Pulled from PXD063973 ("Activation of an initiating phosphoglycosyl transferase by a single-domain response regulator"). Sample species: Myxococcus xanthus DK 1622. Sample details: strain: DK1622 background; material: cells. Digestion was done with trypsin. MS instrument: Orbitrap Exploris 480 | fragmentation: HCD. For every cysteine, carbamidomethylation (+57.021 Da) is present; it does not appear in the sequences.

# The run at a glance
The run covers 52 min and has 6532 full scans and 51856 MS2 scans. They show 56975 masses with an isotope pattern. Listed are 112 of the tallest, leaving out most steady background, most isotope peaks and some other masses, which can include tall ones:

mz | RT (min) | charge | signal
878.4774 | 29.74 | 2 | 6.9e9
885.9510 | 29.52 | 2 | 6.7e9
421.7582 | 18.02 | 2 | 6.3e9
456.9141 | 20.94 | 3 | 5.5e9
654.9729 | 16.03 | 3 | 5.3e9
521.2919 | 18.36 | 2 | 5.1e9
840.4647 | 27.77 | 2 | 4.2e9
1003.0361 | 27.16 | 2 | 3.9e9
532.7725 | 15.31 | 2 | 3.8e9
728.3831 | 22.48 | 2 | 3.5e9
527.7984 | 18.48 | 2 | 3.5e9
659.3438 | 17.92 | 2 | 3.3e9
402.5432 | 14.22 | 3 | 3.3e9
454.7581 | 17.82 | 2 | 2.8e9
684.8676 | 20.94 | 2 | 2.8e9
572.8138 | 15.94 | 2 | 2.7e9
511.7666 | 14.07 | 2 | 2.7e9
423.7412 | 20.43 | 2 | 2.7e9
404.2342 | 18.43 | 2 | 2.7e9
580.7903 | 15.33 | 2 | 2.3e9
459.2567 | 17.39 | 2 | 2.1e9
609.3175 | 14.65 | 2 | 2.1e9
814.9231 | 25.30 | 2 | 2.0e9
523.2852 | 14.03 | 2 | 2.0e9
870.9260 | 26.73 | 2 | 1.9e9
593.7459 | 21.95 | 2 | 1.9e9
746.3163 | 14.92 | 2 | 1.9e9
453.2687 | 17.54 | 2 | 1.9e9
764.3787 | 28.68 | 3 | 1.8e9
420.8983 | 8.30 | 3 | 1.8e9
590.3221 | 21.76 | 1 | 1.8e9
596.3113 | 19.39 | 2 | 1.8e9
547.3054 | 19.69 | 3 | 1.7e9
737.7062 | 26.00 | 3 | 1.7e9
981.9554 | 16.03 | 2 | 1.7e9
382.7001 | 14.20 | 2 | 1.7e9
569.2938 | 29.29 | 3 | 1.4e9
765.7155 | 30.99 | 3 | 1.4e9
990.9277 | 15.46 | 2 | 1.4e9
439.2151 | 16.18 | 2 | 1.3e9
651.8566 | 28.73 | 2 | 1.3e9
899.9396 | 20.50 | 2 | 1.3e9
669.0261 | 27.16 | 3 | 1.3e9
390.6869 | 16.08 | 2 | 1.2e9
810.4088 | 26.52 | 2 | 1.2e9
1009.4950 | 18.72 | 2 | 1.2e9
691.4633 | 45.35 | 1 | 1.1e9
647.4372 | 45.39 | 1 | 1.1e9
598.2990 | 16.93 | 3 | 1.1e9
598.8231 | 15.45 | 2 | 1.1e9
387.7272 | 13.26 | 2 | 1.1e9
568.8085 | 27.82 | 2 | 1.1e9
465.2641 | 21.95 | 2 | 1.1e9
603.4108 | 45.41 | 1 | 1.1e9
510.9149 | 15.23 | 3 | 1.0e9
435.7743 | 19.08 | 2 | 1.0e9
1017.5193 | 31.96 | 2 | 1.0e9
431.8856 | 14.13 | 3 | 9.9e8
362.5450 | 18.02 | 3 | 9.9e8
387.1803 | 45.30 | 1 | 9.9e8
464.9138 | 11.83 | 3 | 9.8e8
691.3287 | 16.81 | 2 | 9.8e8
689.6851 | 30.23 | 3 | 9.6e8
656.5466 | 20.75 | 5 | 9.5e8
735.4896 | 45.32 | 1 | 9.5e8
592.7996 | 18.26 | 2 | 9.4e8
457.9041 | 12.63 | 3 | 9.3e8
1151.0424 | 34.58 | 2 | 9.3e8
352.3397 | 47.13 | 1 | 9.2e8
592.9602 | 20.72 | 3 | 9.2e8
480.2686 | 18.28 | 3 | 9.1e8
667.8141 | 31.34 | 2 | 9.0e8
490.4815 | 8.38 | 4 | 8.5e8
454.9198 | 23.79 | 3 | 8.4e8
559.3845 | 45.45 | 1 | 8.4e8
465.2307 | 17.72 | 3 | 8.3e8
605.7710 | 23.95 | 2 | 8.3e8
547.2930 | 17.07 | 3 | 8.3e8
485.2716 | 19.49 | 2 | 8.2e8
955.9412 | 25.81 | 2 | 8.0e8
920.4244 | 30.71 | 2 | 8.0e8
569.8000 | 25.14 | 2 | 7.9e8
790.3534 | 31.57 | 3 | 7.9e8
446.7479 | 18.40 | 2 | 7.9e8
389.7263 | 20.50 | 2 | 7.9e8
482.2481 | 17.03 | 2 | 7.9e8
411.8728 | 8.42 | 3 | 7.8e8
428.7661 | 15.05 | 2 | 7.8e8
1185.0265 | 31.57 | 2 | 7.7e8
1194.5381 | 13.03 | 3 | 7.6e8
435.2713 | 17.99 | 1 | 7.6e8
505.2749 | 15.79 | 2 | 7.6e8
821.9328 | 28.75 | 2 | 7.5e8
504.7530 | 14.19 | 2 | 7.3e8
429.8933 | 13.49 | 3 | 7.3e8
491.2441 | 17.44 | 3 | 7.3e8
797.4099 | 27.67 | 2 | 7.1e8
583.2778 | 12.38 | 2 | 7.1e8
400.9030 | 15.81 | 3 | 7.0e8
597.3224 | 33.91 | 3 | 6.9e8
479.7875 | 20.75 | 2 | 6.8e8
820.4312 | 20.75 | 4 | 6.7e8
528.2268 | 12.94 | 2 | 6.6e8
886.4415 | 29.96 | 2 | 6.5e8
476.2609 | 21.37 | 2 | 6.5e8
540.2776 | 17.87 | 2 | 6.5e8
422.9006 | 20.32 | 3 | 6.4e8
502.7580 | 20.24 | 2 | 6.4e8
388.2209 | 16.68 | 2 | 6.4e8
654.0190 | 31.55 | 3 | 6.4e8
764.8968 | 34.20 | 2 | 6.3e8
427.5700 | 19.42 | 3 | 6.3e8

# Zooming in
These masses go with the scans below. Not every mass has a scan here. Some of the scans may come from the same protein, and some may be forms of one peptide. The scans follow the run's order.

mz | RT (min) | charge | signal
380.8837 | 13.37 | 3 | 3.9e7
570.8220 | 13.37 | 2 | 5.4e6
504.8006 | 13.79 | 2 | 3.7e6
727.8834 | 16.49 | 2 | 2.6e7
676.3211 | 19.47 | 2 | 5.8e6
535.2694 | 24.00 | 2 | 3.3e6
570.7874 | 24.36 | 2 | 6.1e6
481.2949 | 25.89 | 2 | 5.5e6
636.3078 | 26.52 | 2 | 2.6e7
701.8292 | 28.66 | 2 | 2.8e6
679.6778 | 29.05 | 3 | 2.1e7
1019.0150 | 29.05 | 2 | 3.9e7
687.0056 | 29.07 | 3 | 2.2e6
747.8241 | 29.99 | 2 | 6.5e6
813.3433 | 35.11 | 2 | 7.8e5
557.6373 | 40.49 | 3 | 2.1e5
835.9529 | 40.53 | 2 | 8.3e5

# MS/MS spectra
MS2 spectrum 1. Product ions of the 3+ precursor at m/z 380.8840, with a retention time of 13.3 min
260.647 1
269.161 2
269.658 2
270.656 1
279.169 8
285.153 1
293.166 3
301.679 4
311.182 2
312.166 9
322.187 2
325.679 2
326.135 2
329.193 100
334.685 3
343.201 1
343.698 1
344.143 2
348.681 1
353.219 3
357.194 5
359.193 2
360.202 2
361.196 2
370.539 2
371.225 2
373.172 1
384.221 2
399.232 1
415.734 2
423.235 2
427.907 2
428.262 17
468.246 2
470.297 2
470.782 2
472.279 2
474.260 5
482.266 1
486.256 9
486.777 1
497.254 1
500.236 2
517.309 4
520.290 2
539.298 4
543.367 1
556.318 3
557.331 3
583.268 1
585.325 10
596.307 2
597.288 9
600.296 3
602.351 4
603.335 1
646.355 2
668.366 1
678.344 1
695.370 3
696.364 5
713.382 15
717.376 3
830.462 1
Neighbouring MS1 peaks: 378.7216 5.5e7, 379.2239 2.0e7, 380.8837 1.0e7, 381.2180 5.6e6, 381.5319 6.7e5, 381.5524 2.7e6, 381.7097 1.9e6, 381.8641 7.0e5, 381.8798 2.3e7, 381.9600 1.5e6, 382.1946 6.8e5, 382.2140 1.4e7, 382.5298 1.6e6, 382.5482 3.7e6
Call: LKEDVQVPGR (confident)
Protein: Immunity MXAN-0049 protein domain-containing protein (MXAN_0847, Q1DE14)
Identified fragments:
260.647 1 n/a
269.161 2 n/a
269.658 2 n/a
270.656 1 n/a
279.169 8 n/a
285.153 1 n/a
293.166 3 b(5)++
301.679 4 n/a
311.182 2 y(3)-H2O+
312.166 9 y(3)-NH3+
322.187 2 n/a
325.679 2 n/a
326.135 2 internal-EDV-H2O
329.193 100 y(3)+
334.685 3 n/a
343.201 1 n/a
343.698 1 n/a
344.143 2 internal-EDV
348.681 1 b(6)-NH3++
353.219 3 b(3)-H2O+
357.194 5 b(6)++
359.193 2 n/a
360.202 2 n/a
361.196 2 n/a
370.539 2 n/a
371.225 2 b(3)+
373.172 1 internal-KED
384.221 2 n/a
399.232 1 n/a
415.734 2 n/a
423.235 2 n/a
427.907 2 n/a
428.262 17 y(4)+
468.246 2 b(4)-H2O+
470.297 2 n/a
470.782 2 n/a
472.279 2 n/a
474.260 5 n/a
482.266 1 n/a
486.256 9 b(4)+
486.777 1 n/a
497.254 1 n/a
500.236 2 n/a
517.309 4 n/a
520.290 2 n/a
539.298 4 y(5)-NH3+
543.367 1 n/a
556.318 3 y(5)+
557.331 3 a(5)+
583.268 1 n/a
585.325 10 b(5)+
596.307 2 n/a
597.288 9 n/a
600.296 3 n/a
602.351 4 n/a
603.335 1 n/a
646.355 2 n/a
668.366 1 n/a
678.344 1 n/a
695.370 3 b(6)-H2O+
696.364 5 n/a
713.382 15 b(6)+
717.376 3 n/a
830.462 1 n/a

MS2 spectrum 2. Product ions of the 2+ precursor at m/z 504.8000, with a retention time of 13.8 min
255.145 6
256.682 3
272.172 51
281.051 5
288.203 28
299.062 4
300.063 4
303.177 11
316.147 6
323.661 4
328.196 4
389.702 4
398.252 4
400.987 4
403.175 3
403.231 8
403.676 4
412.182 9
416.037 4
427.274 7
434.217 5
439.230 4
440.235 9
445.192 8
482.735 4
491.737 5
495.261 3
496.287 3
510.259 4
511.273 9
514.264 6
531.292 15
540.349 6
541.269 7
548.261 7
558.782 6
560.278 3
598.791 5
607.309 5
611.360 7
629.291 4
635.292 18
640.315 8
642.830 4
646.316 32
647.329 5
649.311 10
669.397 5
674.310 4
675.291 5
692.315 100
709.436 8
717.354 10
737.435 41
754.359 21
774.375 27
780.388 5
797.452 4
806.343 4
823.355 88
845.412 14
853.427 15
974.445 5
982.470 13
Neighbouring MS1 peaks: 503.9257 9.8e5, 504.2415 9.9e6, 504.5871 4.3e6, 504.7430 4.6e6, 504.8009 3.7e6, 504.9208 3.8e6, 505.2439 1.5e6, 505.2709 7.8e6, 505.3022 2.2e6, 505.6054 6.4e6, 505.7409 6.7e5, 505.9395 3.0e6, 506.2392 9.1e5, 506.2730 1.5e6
Call: AGIRPLEPR (leaning)
Protein: Biotin synthase (bioB, Q1DCV9), if the peptide is right
Identified fragments:
255.145 6 y(2)-NH3+
256.682 3 n/a
272.172 51 y(2)+
281.051 5 n/a
288.203 28 n/a
299.062 4 n/a
300.063 4 n/a
303.177 11 n/a
316.147 6 n/a
323.661 4 n/a
328.196 4 n/a
389.702 4 n/a
398.252 4 b(4)+
400.987 4 n/a
403.175 3 n/a
403.231 8 n/a
403.676 4 n/a
412.182 9 n/a
416.037 4 n/a
427.274 7 n/a
434.217 5 n/a
439.230 4 n/a
440.235 9 n/a
445.192 8 n/a
482.735 4 n/a
491.737 5 n/a
495.261 3 n/a
496.287 3 p-NH3++
510.259 4 n/a
511.273 9 n/a
514.264 6 n/a
531.292 15 n/a
540.349 6 n/a
541.269 7 n/a
548.261 7 n/a
558.782 6 n/a
560.278 3 n/a
598.791 5 n/a
607.309 5 n/a
611.360 7 y(5)+
629.291 4 n/a
635.292 18 n/a
640.315 8 n/a
642.830 4 n/a
646.316 32 n/a
647.329 5 n/a
649.311 10 n/a
669.397 5 n/a
674.310 4 n/a
675.291 5 n/a
692.315 100 n/a
709.436 8 a(7)+
717.354 10 n/a
737.435 41 b(7)+
754.359 21 n/a
774.375 27 n/a
780.388 5 n/a
797.452 4 n/a
806.343 4 n/a
823.355 88 n/a
845.412 14 n/a
853.427 15 n/a
974.445 5 n/a
982.470 13 n/a
Further peaks fit a co-eluting peptide: AKQVIEAGADQDLR (3+), giving y(2)+ 288.203, b(3)+ 328.196, y(3)+ 403.231, y(4)+ 531.292, b(5)+ 540.349, y(5)+ 646.316, b(6)+ 669.397, y(6)+ 717.354, y(7)+ 774.375, b(8)+ 797.452, y(8)+ 845.412

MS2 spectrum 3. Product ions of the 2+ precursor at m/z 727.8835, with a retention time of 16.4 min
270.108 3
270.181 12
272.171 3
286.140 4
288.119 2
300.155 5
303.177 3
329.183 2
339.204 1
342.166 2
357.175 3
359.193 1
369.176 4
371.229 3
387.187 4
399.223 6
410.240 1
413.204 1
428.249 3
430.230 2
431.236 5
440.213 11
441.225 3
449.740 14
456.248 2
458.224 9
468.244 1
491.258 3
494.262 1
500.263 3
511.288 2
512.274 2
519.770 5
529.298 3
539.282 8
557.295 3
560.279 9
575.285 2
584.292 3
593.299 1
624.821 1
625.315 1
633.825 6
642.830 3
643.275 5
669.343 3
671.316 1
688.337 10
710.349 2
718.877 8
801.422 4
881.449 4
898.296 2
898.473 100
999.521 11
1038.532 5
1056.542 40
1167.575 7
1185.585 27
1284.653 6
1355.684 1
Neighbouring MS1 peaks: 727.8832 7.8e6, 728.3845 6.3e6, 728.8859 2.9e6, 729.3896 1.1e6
Call: VAVEGTPLQEQQR (confident)
Protein: Biotin synthase (bioB, Q1DCV9)
Identified fragments:
270.108 3 internal-EGT-H2O
270.181 12 b(3)+
272.171 3 n/a
286.140 4 internal-VEG
288.119 2 internal-EGT
300.155 5 internal-AVE
303.177 3 y(2)+
329.183 2 n/a
339.204 1 internal-PLQ
342.166 2 n/a
357.175 3 internal-AVEG
359.193 1 n/a
369.176 4 n/a
371.229 3 a(4)+
387.187 4 internal-VEGT
399.223 6 b(4)+
410.240 1 n/a
413.204 1 n/a
428.249 3 a(5)+
430.230 2 n/a
431.236 5 y(3)+
440.213 11 n/a
441.225 3 y(7)-NH3++
449.740 14 y(7)++
456.248 2 b(5)+
458.224 9 n/a
468.244 1 internal-PLQE
491.258 3 y(8)-H2O++
494.262 1 n/a
500.263 3 y(8)++
511.288 2 n/a
512.274 2 n/a
519.770 5 y(9)-H2O++
529.298 3 a(6)+
539.282 8 b(6)-H2O+
557.295 3 b(6)+
560.279 9 y(4)+
575.285 2 n/a
584.292 3 y(10)-H2O++
593.299 1 y(10)++
624.821 1 n/a
625.315 1 n/a
633.825 6 y(11)-H2O++
642.830 3 y(11)++
643.275 5 n/a
669.343 3 y(12)-H2O++
671.316 1 y(5)-NH3+
688.337 10 y(5)+
710.349 2 n/a
718.877 8 p-H2O++
801.422 4 y(6)+
881.449 4 y(7)-NH3+
898.296 2 n/a
898.473 100 y(7)+
999.521 11 y(8)+
1038.532 5 y(9)-H2O+
1056.542 40 y(9)+
1167.575 7 y(10)-H2O+
1185.585 27 y(10)+
1284.653 6 y(11)+
1355.684 1 y(12)+

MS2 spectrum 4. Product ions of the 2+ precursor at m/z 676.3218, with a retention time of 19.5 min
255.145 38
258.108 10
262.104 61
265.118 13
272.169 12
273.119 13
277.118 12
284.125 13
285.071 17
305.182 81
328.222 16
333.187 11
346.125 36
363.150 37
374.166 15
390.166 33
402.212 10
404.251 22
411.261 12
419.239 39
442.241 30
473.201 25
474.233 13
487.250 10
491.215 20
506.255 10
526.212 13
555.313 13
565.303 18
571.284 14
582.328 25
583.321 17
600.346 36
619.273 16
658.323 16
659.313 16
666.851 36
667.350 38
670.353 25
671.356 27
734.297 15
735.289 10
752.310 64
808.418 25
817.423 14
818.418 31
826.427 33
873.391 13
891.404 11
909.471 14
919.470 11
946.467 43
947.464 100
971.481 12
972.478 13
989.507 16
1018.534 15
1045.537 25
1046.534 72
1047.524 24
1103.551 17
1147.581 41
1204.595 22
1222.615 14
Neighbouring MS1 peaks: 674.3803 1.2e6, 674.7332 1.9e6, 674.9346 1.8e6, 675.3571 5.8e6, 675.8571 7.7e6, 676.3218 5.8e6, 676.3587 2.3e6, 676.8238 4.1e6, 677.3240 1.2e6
Call: LLTTGNPEYTQD (fairly confident)
Protein: Biotin synthase (bioB, Q1DCV9)
Identified fragments:
255.145 38 n/a
258.108 10 n/a
262.104 61 y(2)+
265.118 13 n/a
272.169 12 n/a
273.119 13 internal-TGN
277.118 12 n/a
284.125 13 n/a
285.071 17 n/a
305.182 81 n/a
328.222 16 b(3)+
333.187 11 n/a
346.125 36 y(3)-NH3+
363.150 37 y(3)+
374.166 15 internal-TTGN
390.166 33 internal-PEY
402.212 10 n/a
404.251 22 n/a
411.261 12 b(4)-H2O+
419.239 39 n/a
442.241 30 n/a
473.201 25 n/a
474.233 13 n/a
487.250 10 n/a
491.215 20 internal-PEYT
506.255 10 n/a
526.212 13 y(4)+
555.313 13 n/a
565.303 18 n/a
571.284 14 n/a
582.328 25 b(6)-H2O+
583.321 17 n/a
600.346 36 n/a
619.273 16 internal-PEYTQ
658.323 16 n/a
659.313 16 n/a
666.851 36 n/a
667.350 38 n/a
670.353 25 n/a
671.356 27 n/a
734.297 15 y(6)-H2O+
735.289 10 y(6)-NH3+
752.310 64 y(6)+
808.418 25 b(8)-H2O+
817.423 14 n/a
818.418 31 n/a
826.427 33 b(8)+
873.391 13 n/a
891.404 11 n/a
909.471 14 n/a
919.470 11 n/a
946.467 43 n/a
947.464 100 n/a
971.481 12 b(9)-H2O+
972.478 13 b(9)-NH3+
989.507 16 b(9)+
1018.534 15 n/a
1045.537 25 n/a
1046.534 72 n/a
1047.524 24 n/a
1103.551 17 n/a
1147.581 41 n/a
1204.595 22 n/a
1222.615 14 n/a

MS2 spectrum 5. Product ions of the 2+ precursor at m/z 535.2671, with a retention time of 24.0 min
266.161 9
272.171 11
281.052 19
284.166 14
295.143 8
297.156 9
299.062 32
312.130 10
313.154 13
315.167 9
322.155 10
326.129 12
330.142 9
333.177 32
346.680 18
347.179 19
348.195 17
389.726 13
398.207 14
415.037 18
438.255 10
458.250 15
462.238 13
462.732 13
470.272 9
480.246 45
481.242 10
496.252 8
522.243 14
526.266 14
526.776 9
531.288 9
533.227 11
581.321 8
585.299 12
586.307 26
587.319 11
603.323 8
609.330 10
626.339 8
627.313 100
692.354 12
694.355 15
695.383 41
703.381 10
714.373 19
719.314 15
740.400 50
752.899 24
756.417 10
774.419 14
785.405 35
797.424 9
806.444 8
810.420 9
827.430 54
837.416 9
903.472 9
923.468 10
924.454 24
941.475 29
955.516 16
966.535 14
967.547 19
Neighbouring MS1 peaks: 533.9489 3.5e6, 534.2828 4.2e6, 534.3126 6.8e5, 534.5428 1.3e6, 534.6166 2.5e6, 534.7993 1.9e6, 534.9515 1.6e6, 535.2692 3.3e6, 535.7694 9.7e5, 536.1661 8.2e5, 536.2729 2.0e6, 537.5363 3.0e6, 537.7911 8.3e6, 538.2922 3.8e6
Call: GANSLFFGEK (confident)
Protein: Biotin synthase (bioB, Q1DCV9)
Identified fragments:
266.161 9 n/a
272.171 11 n/a
281.052 19 n/a
284.166 14 n/a
295.143 8 n/a
297.156 9 n/a
299.062 32 n/a
312.130 10 b(4)-H2O+
313.154 13 n/a
315.167 9 y(3)-H2O+
322.155 10 n/a
326.129 12 n/a
330.142 9 b(4)+
333.177 32 y(3)+
346.680 18 n/a
347.179 19 n/a
348.195 17 internal-SLF
389.726 13 n/a
398.207 14 n/a
415.037 18 n/a
438.255 10 n/a
458.250 15 n/a
462.238 13 y(4)-H2O+
462.732 13 y(8)-NH3++
470.272 9 n/a
480.246 45 y(4)+
481.242 10 n/a
496.252 8 n/a
522.243 14 n/a
526.266 14 p-H2O++
526.776 9 n/a
531.288 9 n/a
533.227 11 n/a
581.321 8 n/a
585.299 12 n/a
586.307 26 n/a
587.319 11 n/a
603.323 8 n/a
609.330 10 n/a
626.339 8 n/a
627.313 100 y(5)+
692.354 12 n/a
694.355 15 n/a
695.383 41 n/a
703.381 10 n/a
714.373 19 n/a
719.314 15 n/a
740.400 50 y(6)+
752.899 24 n/a
756.417 10 n/a
774.419 14 n/a
785.405 35 n/a
797.424 9 n/a
806.444 8 n/a
810.420 9 n/a
827.430 54 y(7)+
837.416 9 n/a
903.472 9 n/a
923.468 10 y(8)-H2O+
924.454 24 y(8)-NH3+
941.475 29 y(8)+
955.516 16 n/a
966.535 14 n/a
967.547 19 n/a

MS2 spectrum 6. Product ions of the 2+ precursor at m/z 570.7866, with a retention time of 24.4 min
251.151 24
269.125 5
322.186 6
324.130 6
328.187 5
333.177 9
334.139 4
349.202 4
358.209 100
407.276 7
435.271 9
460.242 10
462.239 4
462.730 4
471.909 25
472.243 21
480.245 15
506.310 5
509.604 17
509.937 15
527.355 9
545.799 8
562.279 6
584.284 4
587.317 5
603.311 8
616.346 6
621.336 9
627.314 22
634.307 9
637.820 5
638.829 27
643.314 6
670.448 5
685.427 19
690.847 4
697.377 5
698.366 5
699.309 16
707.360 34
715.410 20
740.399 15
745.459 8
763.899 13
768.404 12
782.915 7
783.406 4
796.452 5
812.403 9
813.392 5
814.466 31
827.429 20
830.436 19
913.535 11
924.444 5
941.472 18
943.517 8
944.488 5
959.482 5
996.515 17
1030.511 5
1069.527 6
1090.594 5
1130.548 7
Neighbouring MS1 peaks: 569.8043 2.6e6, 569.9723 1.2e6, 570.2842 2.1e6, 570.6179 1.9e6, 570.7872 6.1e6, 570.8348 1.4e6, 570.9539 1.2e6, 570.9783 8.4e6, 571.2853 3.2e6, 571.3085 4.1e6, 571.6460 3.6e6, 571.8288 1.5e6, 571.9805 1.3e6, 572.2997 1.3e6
Against scan 5, this peptide measures about 71.04 Da heavier. The peaks in common include scan 5's y(3)+, y(4)+, y(5)+, y(6)+, y(7)+ and y(8)+.
Call: AGANSLFFGEK (confident)
Protein: Biotin synthase (bioB, Q1DCV9)
Identified fragments:
251.151 24 n/a
269.125 5 n/a
322.186 6 n/a
324.130 6 n/a
328.187 5 n/a
333.177 9 y(3)+
334.139 4 n/a
349.202 4 n/a
358.209 100 n/a
407.276 7 n/a
435.271 9 n/a
460.242 10 n/a
462.239 4 y(4)-H2O+
462.730 4 y(8)-NH3++
471.909 25 n/a
472.243 21 n/a
480.245 15 y(4)+
506.310 5 n/a
509.604 17 n/a
509.937 15 n/a
527.355 9 n/a
545.799 8 n/a
562.279 6 p-NH3++
584.284 4 n/a
587.317 5 n/a
603.311 8 n/a
616.346 6 n/a
621.336 9 n/a
627.314 22 y(5)+
634.307 9 n/a
637.820 5 n/a
638.829 27 n/a
643.314 6 b(7)-H2O+
670.448 5 n/a
685.427 19 n/a
690.847 4 n/a
697.377 5 n/a
698.366 5 n/a
699.309 16 n/a
707.360 34 n/a
715.410 20 n/a
740.399 15 y(6)+
745.459 8 n/a
763.899 13 n/a
768.404 12 n/a
782.915 7 n/a
783.406 4 n/a
796.452 5 n/a
812.403 9 n/a
813.392 5 n/a
814.466 31 n/a
827.429 20 y(7)+
830.436 19 n/a
913.535 11 n/a
924.444 5 y(8)-NH3+
941.472 18 y(8)+
943.517 8 n/a
944.488 5 n/a
959.482 5 n/a
996.515 17 n/a
1030.511 5 n/a
1069.527 6 y(10)+
1090.594 5 n/a
1130.548 7 n/a

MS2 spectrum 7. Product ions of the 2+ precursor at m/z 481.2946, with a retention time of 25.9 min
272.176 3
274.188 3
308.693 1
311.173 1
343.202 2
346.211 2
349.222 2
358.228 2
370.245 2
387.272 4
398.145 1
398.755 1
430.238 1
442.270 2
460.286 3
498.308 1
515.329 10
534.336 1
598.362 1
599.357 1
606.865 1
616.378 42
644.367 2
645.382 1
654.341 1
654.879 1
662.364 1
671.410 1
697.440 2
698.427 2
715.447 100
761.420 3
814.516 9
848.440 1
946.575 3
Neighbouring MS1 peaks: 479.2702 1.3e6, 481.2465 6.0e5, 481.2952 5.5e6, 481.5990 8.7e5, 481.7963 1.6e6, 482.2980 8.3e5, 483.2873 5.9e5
Call: FVVTQLVR (confident)
Protein: Immunity MXAN-0049 protein domain-containing protein (MXAN_0847, Q1DE14)
Identified fragments:
272.176 3 n/a
274.188 3 y(2)+
308.693 1 y(5)++
311.173 1 n/a
343.202 2 n/a
346.211 2 b(3)+
349.222 2 y(6)-H2O++
358.228 2 y(6)++
370.245 2 y(3)-NH3+
387.272 4 y(3)+
398.145 1 n/a
398.755 1 y(7)-H2O++
430.238 1 n/a
442.270 2 internal-VTQL
460.286 3 n/a
498.308 1 y(4)-NH3+
515.329 10 y(4)+
534.336 1 n/a
598.362 1 n/a
599.357 1 y(5)-NH3+
606.865 1 n/a
616.378 42 y(5)+
644.367 2 n/a
645.382 1 n/a
654.341 1 n/a
654.879 1 n/a
662.364 1 n/a
671.410 1 n/a
697.440 2 y(6)-H2O+
698.427 2 y(6)-NH3+
715.447 100 y(6)+
761.420 3 n/a
814.516 9 y(7)+
848.440 1 n/a
946.575 3 n/a

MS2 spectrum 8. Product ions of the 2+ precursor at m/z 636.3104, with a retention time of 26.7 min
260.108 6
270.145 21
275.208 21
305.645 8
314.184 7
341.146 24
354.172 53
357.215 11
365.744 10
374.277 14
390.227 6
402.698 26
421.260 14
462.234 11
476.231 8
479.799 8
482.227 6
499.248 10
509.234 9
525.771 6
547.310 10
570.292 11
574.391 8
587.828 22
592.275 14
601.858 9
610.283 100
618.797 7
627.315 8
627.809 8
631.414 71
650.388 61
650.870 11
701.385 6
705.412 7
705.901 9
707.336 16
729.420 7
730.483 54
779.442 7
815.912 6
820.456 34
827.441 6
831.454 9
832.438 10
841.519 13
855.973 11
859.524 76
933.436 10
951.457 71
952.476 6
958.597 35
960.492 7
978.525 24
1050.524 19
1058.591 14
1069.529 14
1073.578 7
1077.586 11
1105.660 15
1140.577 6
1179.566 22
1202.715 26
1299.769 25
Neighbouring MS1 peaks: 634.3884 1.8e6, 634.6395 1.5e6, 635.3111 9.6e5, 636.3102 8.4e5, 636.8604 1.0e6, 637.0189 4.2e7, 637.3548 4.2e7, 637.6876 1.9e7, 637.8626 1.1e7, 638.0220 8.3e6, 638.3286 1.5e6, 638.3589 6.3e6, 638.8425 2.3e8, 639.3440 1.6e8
Relative to scan 6, this peptide measures about 131.05 Da heavier. Shared peaks include that scan's y(5)+, y(7)+ and y(10)+.
Call: MAGANSLFFGEK (tentative)
Protein: Biotin synthase (bioB, Q1DCV9), if the peptide is right
Identified fragments:
260.108 6 b(3)+
270.145 21 n/a
275.208 21 n/a
305.645 8 n/a
314.184 7 n/a
341.146 24 n/a
354.172 53 n/a
357.215 11 n/a
365.744 10 n/a
374.277 14 n/a
390.227 6 n/a
402.698 26 n/a
421.260 14 n/a
462.234 11 y(4)-H2O+
476.231 8 n/a
479.799 8 n/a
482.227 6 n/a
499.248 10 n/a
509.234 9 n/a
525.771 6 n/a
547.310 10 n/a
570.292 11 n/a
574.391 8 n/a
587.828 22 n/a
592.275 14 n/a
601.858 9 n/a
610.283 100 y(5)-NH3+
618.797 7 n/a
627.315 8 y(5)+
627.809 8 p-NH3++
631.414 71 n/a
650.388 61 n/a
650.870 11 n/a
701.385 6 n/a
705.412 7 n/a
705.901 9 n/a
707.336 16 n/a
729.420 7 n/a
730.483 54 n/a
779.442 7 n/a
815.912 6 n/a
820.456 34 n/a
827.441 6 y(7)+
831.454 9 n/a
832.438 10 n/a
841.519 13 n/a
855.973 11 n/a
859.524 76 n/a
933.436 10 n/a
951.457 71 n/a
952.476 6 n/a
958.597 35 n/a
960.492 7 n/a
978.525 24 n/a
1050.524 19 n/a
1058.591 14 n/a
1069.529 14 y(10)+
1073.578 7 n/a
1077.586 11 n/a
1105.660 15 n/a
1140.577 6 y(11)+
1179.566 22 n/a
1202.715 26 n/a
1299.769 25 n/a

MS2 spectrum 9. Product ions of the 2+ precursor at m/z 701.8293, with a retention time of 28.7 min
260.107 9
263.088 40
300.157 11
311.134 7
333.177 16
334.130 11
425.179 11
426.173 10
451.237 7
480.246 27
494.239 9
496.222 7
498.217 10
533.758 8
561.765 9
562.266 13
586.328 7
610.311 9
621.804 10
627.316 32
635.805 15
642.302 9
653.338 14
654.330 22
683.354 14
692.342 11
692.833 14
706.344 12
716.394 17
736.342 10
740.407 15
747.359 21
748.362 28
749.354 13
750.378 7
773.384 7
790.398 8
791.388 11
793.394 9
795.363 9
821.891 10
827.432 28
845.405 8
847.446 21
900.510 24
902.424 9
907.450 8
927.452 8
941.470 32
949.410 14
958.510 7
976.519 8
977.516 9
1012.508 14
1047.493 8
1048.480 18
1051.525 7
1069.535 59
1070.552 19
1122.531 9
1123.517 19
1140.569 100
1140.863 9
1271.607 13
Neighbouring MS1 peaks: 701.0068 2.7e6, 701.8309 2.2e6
Compared with scan 6, the neutral mass is about 262.09 Da heavier. Recurring here: scan 6's y(3)+, y(4)+, y(5)+, y(6)+, y(7)+, y(8)+ and y(10)+.
Call: MMAGANSLFFGEK (confident)
Protein: Biotin synthase (bioB, Q1DCV9)
Identified fragments:
260.107 9 internal-MAG
263.088 40 b(2)+
300.157 11 n/a
311.134 7 n/a
333.177 16 y(3)+
334.130 11 b(3)+
425.179 11 n/a
426.173 10 n/a
451.237 7 n/a
480.246 27 y(4)+
494.239 9 n/a
496.222 7 n/a
498.217 10 n/a
533.758 8 n/a
561.765 9 n/a
562.266 13 n/a
586.328 7 n/a
610.311 9 n/a
621.804 10 n/a
627.316 32 y(5)+
635.805 15 n/a
642.302 9 n/a
653.338 14 n/a
654.330 22 n/a
683.354 14 n/a
692.342 11 n/a
692.833 14 p-H2O++
706.344 12 n/a
716.394 17 n/a
736.342 10 n/a
740.407 15 y(6)+
747.359 21 n/a
748.362 28 n/a
749.354 13 n/a
750.378 7 n/a
773.384 7 n/a
790.398 8 n/a
791.388 11 n/a
793.394 9 n/a
795.363 9 n/a
821.891 10 n/a
827.432 28 y(7)+
845.405 8 n/a
847.446 21 n/a
900.510 24 n/a
902.424 9 n/a
907.450 8 n/a
927.452 8 n/a
941.470 32 y(8)+
949.410 14 n/a
958.510 7 n/a
976.519 8 n/a
977.516 9 n/a
1012.508 14 y(9)+
1047.493 8 n/a
1048.480 18 n/a
1051.525 7 y(10)-H2O+
1069.535 59 y(10)+
1070.552 19 n/a
1122.531 9 n/a
1123.517 19 n/a
1140.569 100 y(11)+
1140.863 9 n/a
1271.607 13 y(12)+

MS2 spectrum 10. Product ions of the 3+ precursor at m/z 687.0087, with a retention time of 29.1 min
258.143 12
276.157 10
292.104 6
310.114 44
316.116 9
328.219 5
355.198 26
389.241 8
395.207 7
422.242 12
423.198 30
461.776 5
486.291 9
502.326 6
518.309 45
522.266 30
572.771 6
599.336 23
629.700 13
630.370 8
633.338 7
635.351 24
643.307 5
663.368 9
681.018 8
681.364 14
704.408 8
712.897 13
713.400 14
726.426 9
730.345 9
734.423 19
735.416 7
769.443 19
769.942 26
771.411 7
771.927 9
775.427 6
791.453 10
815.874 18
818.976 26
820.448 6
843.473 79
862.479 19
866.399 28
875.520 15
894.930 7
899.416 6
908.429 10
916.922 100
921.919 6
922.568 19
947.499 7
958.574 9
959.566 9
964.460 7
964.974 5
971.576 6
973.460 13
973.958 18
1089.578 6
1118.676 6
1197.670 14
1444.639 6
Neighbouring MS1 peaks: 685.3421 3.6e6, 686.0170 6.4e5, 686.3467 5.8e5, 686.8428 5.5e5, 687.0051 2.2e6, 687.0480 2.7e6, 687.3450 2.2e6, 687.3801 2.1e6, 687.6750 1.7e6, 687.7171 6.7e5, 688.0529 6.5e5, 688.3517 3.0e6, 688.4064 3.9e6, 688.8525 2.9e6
Call: LLTTGNPEYTQDMALLEK plus a sodium ion in place of a proton (+21.982 Da), site not determined (fairly confident)
Protein: Biotin synthase (bioB, Q1DCV9)
Identified fragments:
258.143 12 y(2)-H2O+
276.157 10 y(2)+
292.104 6 n/a
310.114 44 n/a
316.116 9 n/a
328.219 5 b(3)+
355.198 26 n/a
389.241 8 y(3)+
395.207 7 n/a
422.242 12 n/a
423.198 30 n/a
461.776 5 n/a
486.291 9 b(5)+
502.326 6 y(4)+
518.309 45 n/a
522.266 30 n/a
572.771 6 n/a
599.336 23 n/a
629.700 13 n/a
630.370 8 n/a
633.338 7 n/a
635.351 24 n/a
643.307 5 n/a
663.368 9 n/a
681.018 8 n/a
681.364 14 n/a
704.408 8 y(6)+
712.897 13 n/a
713.400 14 n/a
726.426 9 n/a
730.345 9 y(12)++
734.423 19 n/a
735.416 7 n/a
769.443 19 n/a
769.942 26 n/a
771.411 7 n/a
771.927 9 n/a
775.427 6 n/a
791.453 10 n/a
815.874 18 y(14)++
818.976 26 n/a
820.448 6 n/a
843.473 79 n/a
862.479 19 n/a
866.399 28 y(15)++
875.520 15 n/a
894.930 7 n/a
899.416 6 n/a
908.429 10 n/a
916.922 100 y(16)++
921.919 6 n/a
922.568 19 n/a
947.499 7 y(8)+
958.574 9 n/a
959.566 9 n/a
964.460 7 y(17)-H2O++
964.974 5 n/a
971.576 6 n/a
973.460 13 y(17)++
973.958 18 y(17)++ 13C
1089.578 6 n/a
1118.676 6 n/a
1197.670 14 n/a
1444.639 6 n/a

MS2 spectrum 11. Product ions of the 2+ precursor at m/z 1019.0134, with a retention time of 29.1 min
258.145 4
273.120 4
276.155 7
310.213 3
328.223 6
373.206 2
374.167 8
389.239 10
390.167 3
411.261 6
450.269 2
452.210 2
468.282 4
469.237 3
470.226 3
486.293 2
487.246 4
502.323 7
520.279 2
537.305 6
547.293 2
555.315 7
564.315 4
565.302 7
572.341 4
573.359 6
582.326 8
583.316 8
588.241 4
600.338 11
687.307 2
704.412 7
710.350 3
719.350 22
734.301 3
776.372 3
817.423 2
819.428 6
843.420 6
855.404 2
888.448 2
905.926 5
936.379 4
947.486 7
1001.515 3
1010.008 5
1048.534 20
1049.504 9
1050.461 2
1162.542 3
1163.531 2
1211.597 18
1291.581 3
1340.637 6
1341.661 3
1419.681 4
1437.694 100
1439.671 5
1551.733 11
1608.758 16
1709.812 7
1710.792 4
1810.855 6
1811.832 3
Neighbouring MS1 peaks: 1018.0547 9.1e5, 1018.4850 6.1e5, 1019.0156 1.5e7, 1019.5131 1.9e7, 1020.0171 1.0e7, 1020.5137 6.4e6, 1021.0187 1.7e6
Relative to scan 10, this peptide measures about 21.99 Da lighter. Shared peaks include scan 10's b(3)+, b(5)+, y(2)+, y(3)+, y(4)+ and y(8)+. Moved by the same mass, divided by the ion's charge: that scan's y(12)++ to 719.350, y(15)++ to 855.404, y(16)++ to 905.926.
Call: LLTTGNPEYTQDMALLEK (confident)
Protein: Biotin synthase (bioB, Q1DCV9)
Identified fragments:
258.145 4 y(2)-H2O+
273.120 4 internal-TGN
276.155 7 y(2)+
310.213 3 b(3)-H2O+
328.223 6 b(3)+
373.206 2 internal-LTTG
374.167 8 internal-TTGN
389.239 10 y(3)+
390.167 3 internal-PEY
411.261 6 b(4)-H2O+
450.269 2 n/a
452.210 2 n/a
468.282 4 b(5)-H2O+
469.237 3 n/a
470.226 3 n/a
486.293 2 b(5)+
487.246 4 n/a
502.323 7 y(4)+
520.279 2 n/a
537.305 6 n/a
547.293 2 n/a
555.315 7 n/a
564.315 4 n/a
565.302 7 n/a
572.341 4 a(6)+
573.359 6 y(5)+
582.326 8 b(6)-H2O+
583.316 8 n/a
588.241 4 n/a
600.338 11 b(6)+
687.307 2 n/a
704.412 7 n/a
710.350 3 y(12)-H2O++
719.350 22 y(12)++
734.301 3 internal-PEYTQD
776.372 3 y(13)++
817.423 2 n/a
819.428 6 y(7)+
843.420 6 n/a
855.404 2 y(15)++
888.448 2 n/a
905.926 5 y(16)++
936.379 4 n/a
947.486 7 y(8)+
1001.515 3 n/a
1010.008 5 p-H2O++
1048.534 20 y(9)+
1049.504 9 n/a
1050.461 2 n/a
1162.542 3 n/a
1163.531 2 n/a
1211.597 18 y(10)+
1291.581 3 n/a
1340.637 6 y(11)+
1341.661 3 n/a
1419.681 4 y(12)-H2O+
1437.694 100 y(12)+
1439.671 5 n/a
1551.733 11 y(13)+
1608.758 16 y(14)+
1709.812 7 y(15)+
1710.792 4 n/a
1810.855 6 y(16)+
1811.832 3 n/a

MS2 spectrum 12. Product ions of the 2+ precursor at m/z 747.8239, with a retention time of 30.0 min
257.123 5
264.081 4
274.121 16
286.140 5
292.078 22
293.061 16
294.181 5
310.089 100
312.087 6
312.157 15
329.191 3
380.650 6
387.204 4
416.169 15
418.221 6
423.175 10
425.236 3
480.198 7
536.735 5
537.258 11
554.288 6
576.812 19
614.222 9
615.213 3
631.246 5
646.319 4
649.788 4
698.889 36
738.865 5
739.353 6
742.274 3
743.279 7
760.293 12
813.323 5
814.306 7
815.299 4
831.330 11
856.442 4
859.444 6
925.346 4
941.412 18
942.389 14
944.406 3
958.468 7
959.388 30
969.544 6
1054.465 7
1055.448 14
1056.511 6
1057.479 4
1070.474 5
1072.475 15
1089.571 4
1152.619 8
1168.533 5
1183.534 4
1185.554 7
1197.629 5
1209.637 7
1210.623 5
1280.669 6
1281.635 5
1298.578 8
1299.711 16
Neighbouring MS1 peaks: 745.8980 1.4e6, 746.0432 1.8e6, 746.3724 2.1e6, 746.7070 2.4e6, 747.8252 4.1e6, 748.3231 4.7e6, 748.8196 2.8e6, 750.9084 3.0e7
Call: QQMNEEAQLLCM (confident)
Protein: Biotin synthase (bioB, Q1DCV9)
Identified fragments:
257.123 5 b(2)+
264.081 4 n/a
274.121 16 n/a
286.140 5 n/a
292.078 22 y(2)-H2O+
293.061 16 n/a
294.181 5 n/a
310.089 100 y(2)+
312.087 6 n/a
312.157 15 n/a
329.191 3 n/a
380.650 6 n/a
387.204 4 internal-LLC
416.169 15 n/a
418.221 6 n/a
423.175 10 y(3)+
425.236 3 n/a
480.198 7 n/a
536.735 5 n/a
537.258 11 n/a
554.288 6 n/a
576.812 19 n/a
614.222 9 b(5)-NH3+
615.213 3 n/a
631.246 5 b(5)+
646.319 4 n/a
649.788 4 n/a
698.889 36 n/a
738.865 5 n/a
739.353 6 n/a
742.274 3 b(6)-H2O+
743.279 7 n/a
760.293 12 b(6)+
813.323 5 b(7)-H2O+
814.306 7 b(7)-NH3+
815.299 4 n/a
831.330 11 b(7)+
856.442 4 n/a
859.444 6 n/a
925.346 4 n/a
941.412 18 n/a
942.389 14 n/a
944.406 3 n/a
958.468 7 n/a
959.388 30 b(8)+
969.544 6 n/a
1054.465 7 b(9)-H2O+
1055.448 14 b(9)-NH3+
1056.511 6 n/a
1057.479 4 n/a
1070.474 5 n/a
1072.475 15 b(9)+
1089.571 4 n/a
1152.619 8 n/a
1168.533 5 b(10)-NH3+
1183.534 4 n/a
1185.554 7 b(10)+
1197.629 5 n/a
1209.637 7 n/a
1210.623 5 n/a
1280.669 6 n/a
1281.635 5 n/a
1298.578 8 n/a
1299.711 16 n/a

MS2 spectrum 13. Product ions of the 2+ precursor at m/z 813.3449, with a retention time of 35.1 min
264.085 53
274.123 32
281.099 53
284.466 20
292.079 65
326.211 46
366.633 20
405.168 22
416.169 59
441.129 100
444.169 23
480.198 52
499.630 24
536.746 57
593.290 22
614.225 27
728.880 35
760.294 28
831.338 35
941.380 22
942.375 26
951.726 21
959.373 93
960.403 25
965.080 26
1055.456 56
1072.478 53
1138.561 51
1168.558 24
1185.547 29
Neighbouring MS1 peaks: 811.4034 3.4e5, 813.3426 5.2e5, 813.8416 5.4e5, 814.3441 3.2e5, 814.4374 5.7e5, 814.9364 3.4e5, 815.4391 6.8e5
Compared with scan 12, the neutral mass is about 131.04 Da heavier. Recurring here: that scan's b(6)+, b(7)+, b(8)+, b(9)+ and b(10)+. Moved by the same mass: that scan's y(2)+ to 441.129 (y(3)+ here).
Call: QQMNEEAQLLCMM (confident)
Protein: Biotin synthase (bioB, Q1DCV9)
Identified fragments:
264.085 53 internal-CM-CO
274.123 32 internal-LC
281.099 53 y(2)+
284.466 20 n/a
292.079 65 internal-CM
326.211 46 n/a
366.633 20 n/a
405.168 22 n/a
416.169 59 n/a
441.129 100 y(3)+
444.169 23 n/a
480.198 52 n/a
499.630 24 n/a
536.746 57 n/a
593.290 22 n/a
614.225 27 b(5)-NH3+
728.880 35 n/a
760.294 28 b(6)+
831.338 35 b(7)+
941.380 22 b(8)-H2O+
942.375 26 b(8)-NH3+
951.726 21 n/a
959.373 93 b(8)+
960.403 25 n/a
965.080 26 n/a
1055.456 56 b(9)-NH3+
1072.478 53 b(9)+
1138.561 51 n/a
1168.558 24 n/a
1185.547 29 b(10)+

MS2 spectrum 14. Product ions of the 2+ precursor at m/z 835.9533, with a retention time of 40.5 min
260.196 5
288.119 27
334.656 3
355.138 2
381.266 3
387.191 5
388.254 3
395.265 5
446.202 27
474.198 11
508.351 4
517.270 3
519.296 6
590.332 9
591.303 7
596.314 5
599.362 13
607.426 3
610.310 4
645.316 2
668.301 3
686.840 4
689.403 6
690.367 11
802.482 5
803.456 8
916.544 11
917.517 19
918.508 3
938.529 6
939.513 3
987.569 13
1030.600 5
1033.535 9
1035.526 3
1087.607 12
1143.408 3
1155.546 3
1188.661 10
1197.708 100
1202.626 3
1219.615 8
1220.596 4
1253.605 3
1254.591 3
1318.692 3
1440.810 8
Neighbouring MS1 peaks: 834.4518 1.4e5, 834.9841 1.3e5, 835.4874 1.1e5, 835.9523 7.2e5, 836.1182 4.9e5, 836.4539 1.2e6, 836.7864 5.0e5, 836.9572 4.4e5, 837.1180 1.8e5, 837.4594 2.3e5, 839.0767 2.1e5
Call: TEGWPLALIVSEDIK (confident)
Protein: Immunity MXAN-0049 protein domain-containing protein (MXAN_0847, Q1DE14)
Identified fragments:
260.196 5 y(2)+
288.119 27 b(3)+
334.656 3 n/a
355.138 2 n/a
381.266 3 n/a
387.191 5 n/a
388.254 3 n/a
395.265 5 internal-PLAL
446.202 27 a(4)+
474.198 11 b(4)+
508.351 4 internal-PLALI
517.270 3 n/a
519.296 6 n/a
590.332 9 n/a
591.303 7 y(5)+
596.314 5 n/a
599.362 13 y(11)++
607.426 3 n/a
610.310 4 n/a
645.316 2 n/a
668.301 3 n/a
686.840 4 n/a
689.403 6 n/a
690.367 11 y(6)+
802.482 5 n/a
803.456 8 y(7)+
916.544 11 y(8)+
917.517 19 n/a
918.508 3 n/a
938.529 6 n/a
939.513 3 n/a
987.569 13 y(9)+
1030.600 5 n/a
1033.535 9 n/a
1035.526 3 n/a
1087.607 12 n/a
1143.408 3 n/a
1155.546 3 n/a
1188.661 10 n/a
1197.708 100 y(11)+
1202.626 3 n/a
1219.615 8 n/a
1220.596 4 n/a
1253.605 3 n/a
1254.591 3 n/a
1318.692 3 n/a
1440.810 8 y(13)+
Further peaks fit a co-eluting peptide: LQVEHPVTEWVTGLDLVAMQIK (3+), giving y(3)+ 388.254, y(4)+ 519.296, y(5)+ 590.332, y(6)+ 689.403, y(7)+ 802.482, y(8)+ 917.517, y(9)+ 1030.600, b(9)+ 1033.535, y(11)+ 1188.661, b(10)+ 1219.615

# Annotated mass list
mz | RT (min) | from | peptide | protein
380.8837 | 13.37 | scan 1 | LKEDVQVPGR | Immunity MXAN-0049 protein domain-containing protein (Q1DE14)
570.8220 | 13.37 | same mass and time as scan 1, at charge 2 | LKEDVQVPGR | Immunity MXAN-0049 protein domain-containing protein (Q1DE14)
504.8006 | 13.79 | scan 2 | AGIRPLEPR (uncertain) | bioB, if the peptide is right
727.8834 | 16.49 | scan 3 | VAVEGTPLQEQQR | bioB
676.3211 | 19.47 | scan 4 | LLTTGNPEYTQD | bioB
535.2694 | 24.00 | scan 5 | GANSLFFGEK | bioB
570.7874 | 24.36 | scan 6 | AGANSLFFGEK | bioB
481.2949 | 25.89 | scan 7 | FVVTQLVR | Immunity MXAN-0049 protein domain-containing protein (Q1DE14)
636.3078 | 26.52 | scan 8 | MAGANSLFFGEK (uncertain) | bioB, if the peptide is right
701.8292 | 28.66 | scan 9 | MMAGANSLFFGEK | bioB
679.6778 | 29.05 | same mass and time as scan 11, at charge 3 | LLTTGNPEYTQDMALLEK | bioB
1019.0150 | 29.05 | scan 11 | LLTTGNPEYTQDMALLEK | bioB
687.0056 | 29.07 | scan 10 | LLTTGNPEYTQDMALLEK plus a sodium ion in place of a proton (+21.982 Da), site not determined | bioB
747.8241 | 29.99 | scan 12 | QQMNEEAQLLCM | bioB
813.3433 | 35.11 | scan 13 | QQMNEEAQLLCMM | bioB
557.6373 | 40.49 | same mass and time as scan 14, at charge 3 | TEGWPLALIVSEDIK | Immunity MXAN-0049 protein domain-containing protein (Q1DE14)
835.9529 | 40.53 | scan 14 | TEGWPLALIVSEDIK | Immunity MXAN-0049 protein domain-containing protein (Q1DE14)

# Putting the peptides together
- Scans 1, 7 and 14: 3 peptides of Immunity MXAN-0049 protein domain-containing protein (MXAN_0847, Q1DE14). These scans cover residues 11-20, 108-115 and 161-175 of its 191 residues.
- Scans 3, 4, 5, 6, 9, 10, 11, 12 and 13: 8 peptides of Biotin synthase (bioB, Q1DCV9). These scans cover residues 252-264 and 293-334 of its 346 residues. Scans 2 and 8 may belong here too.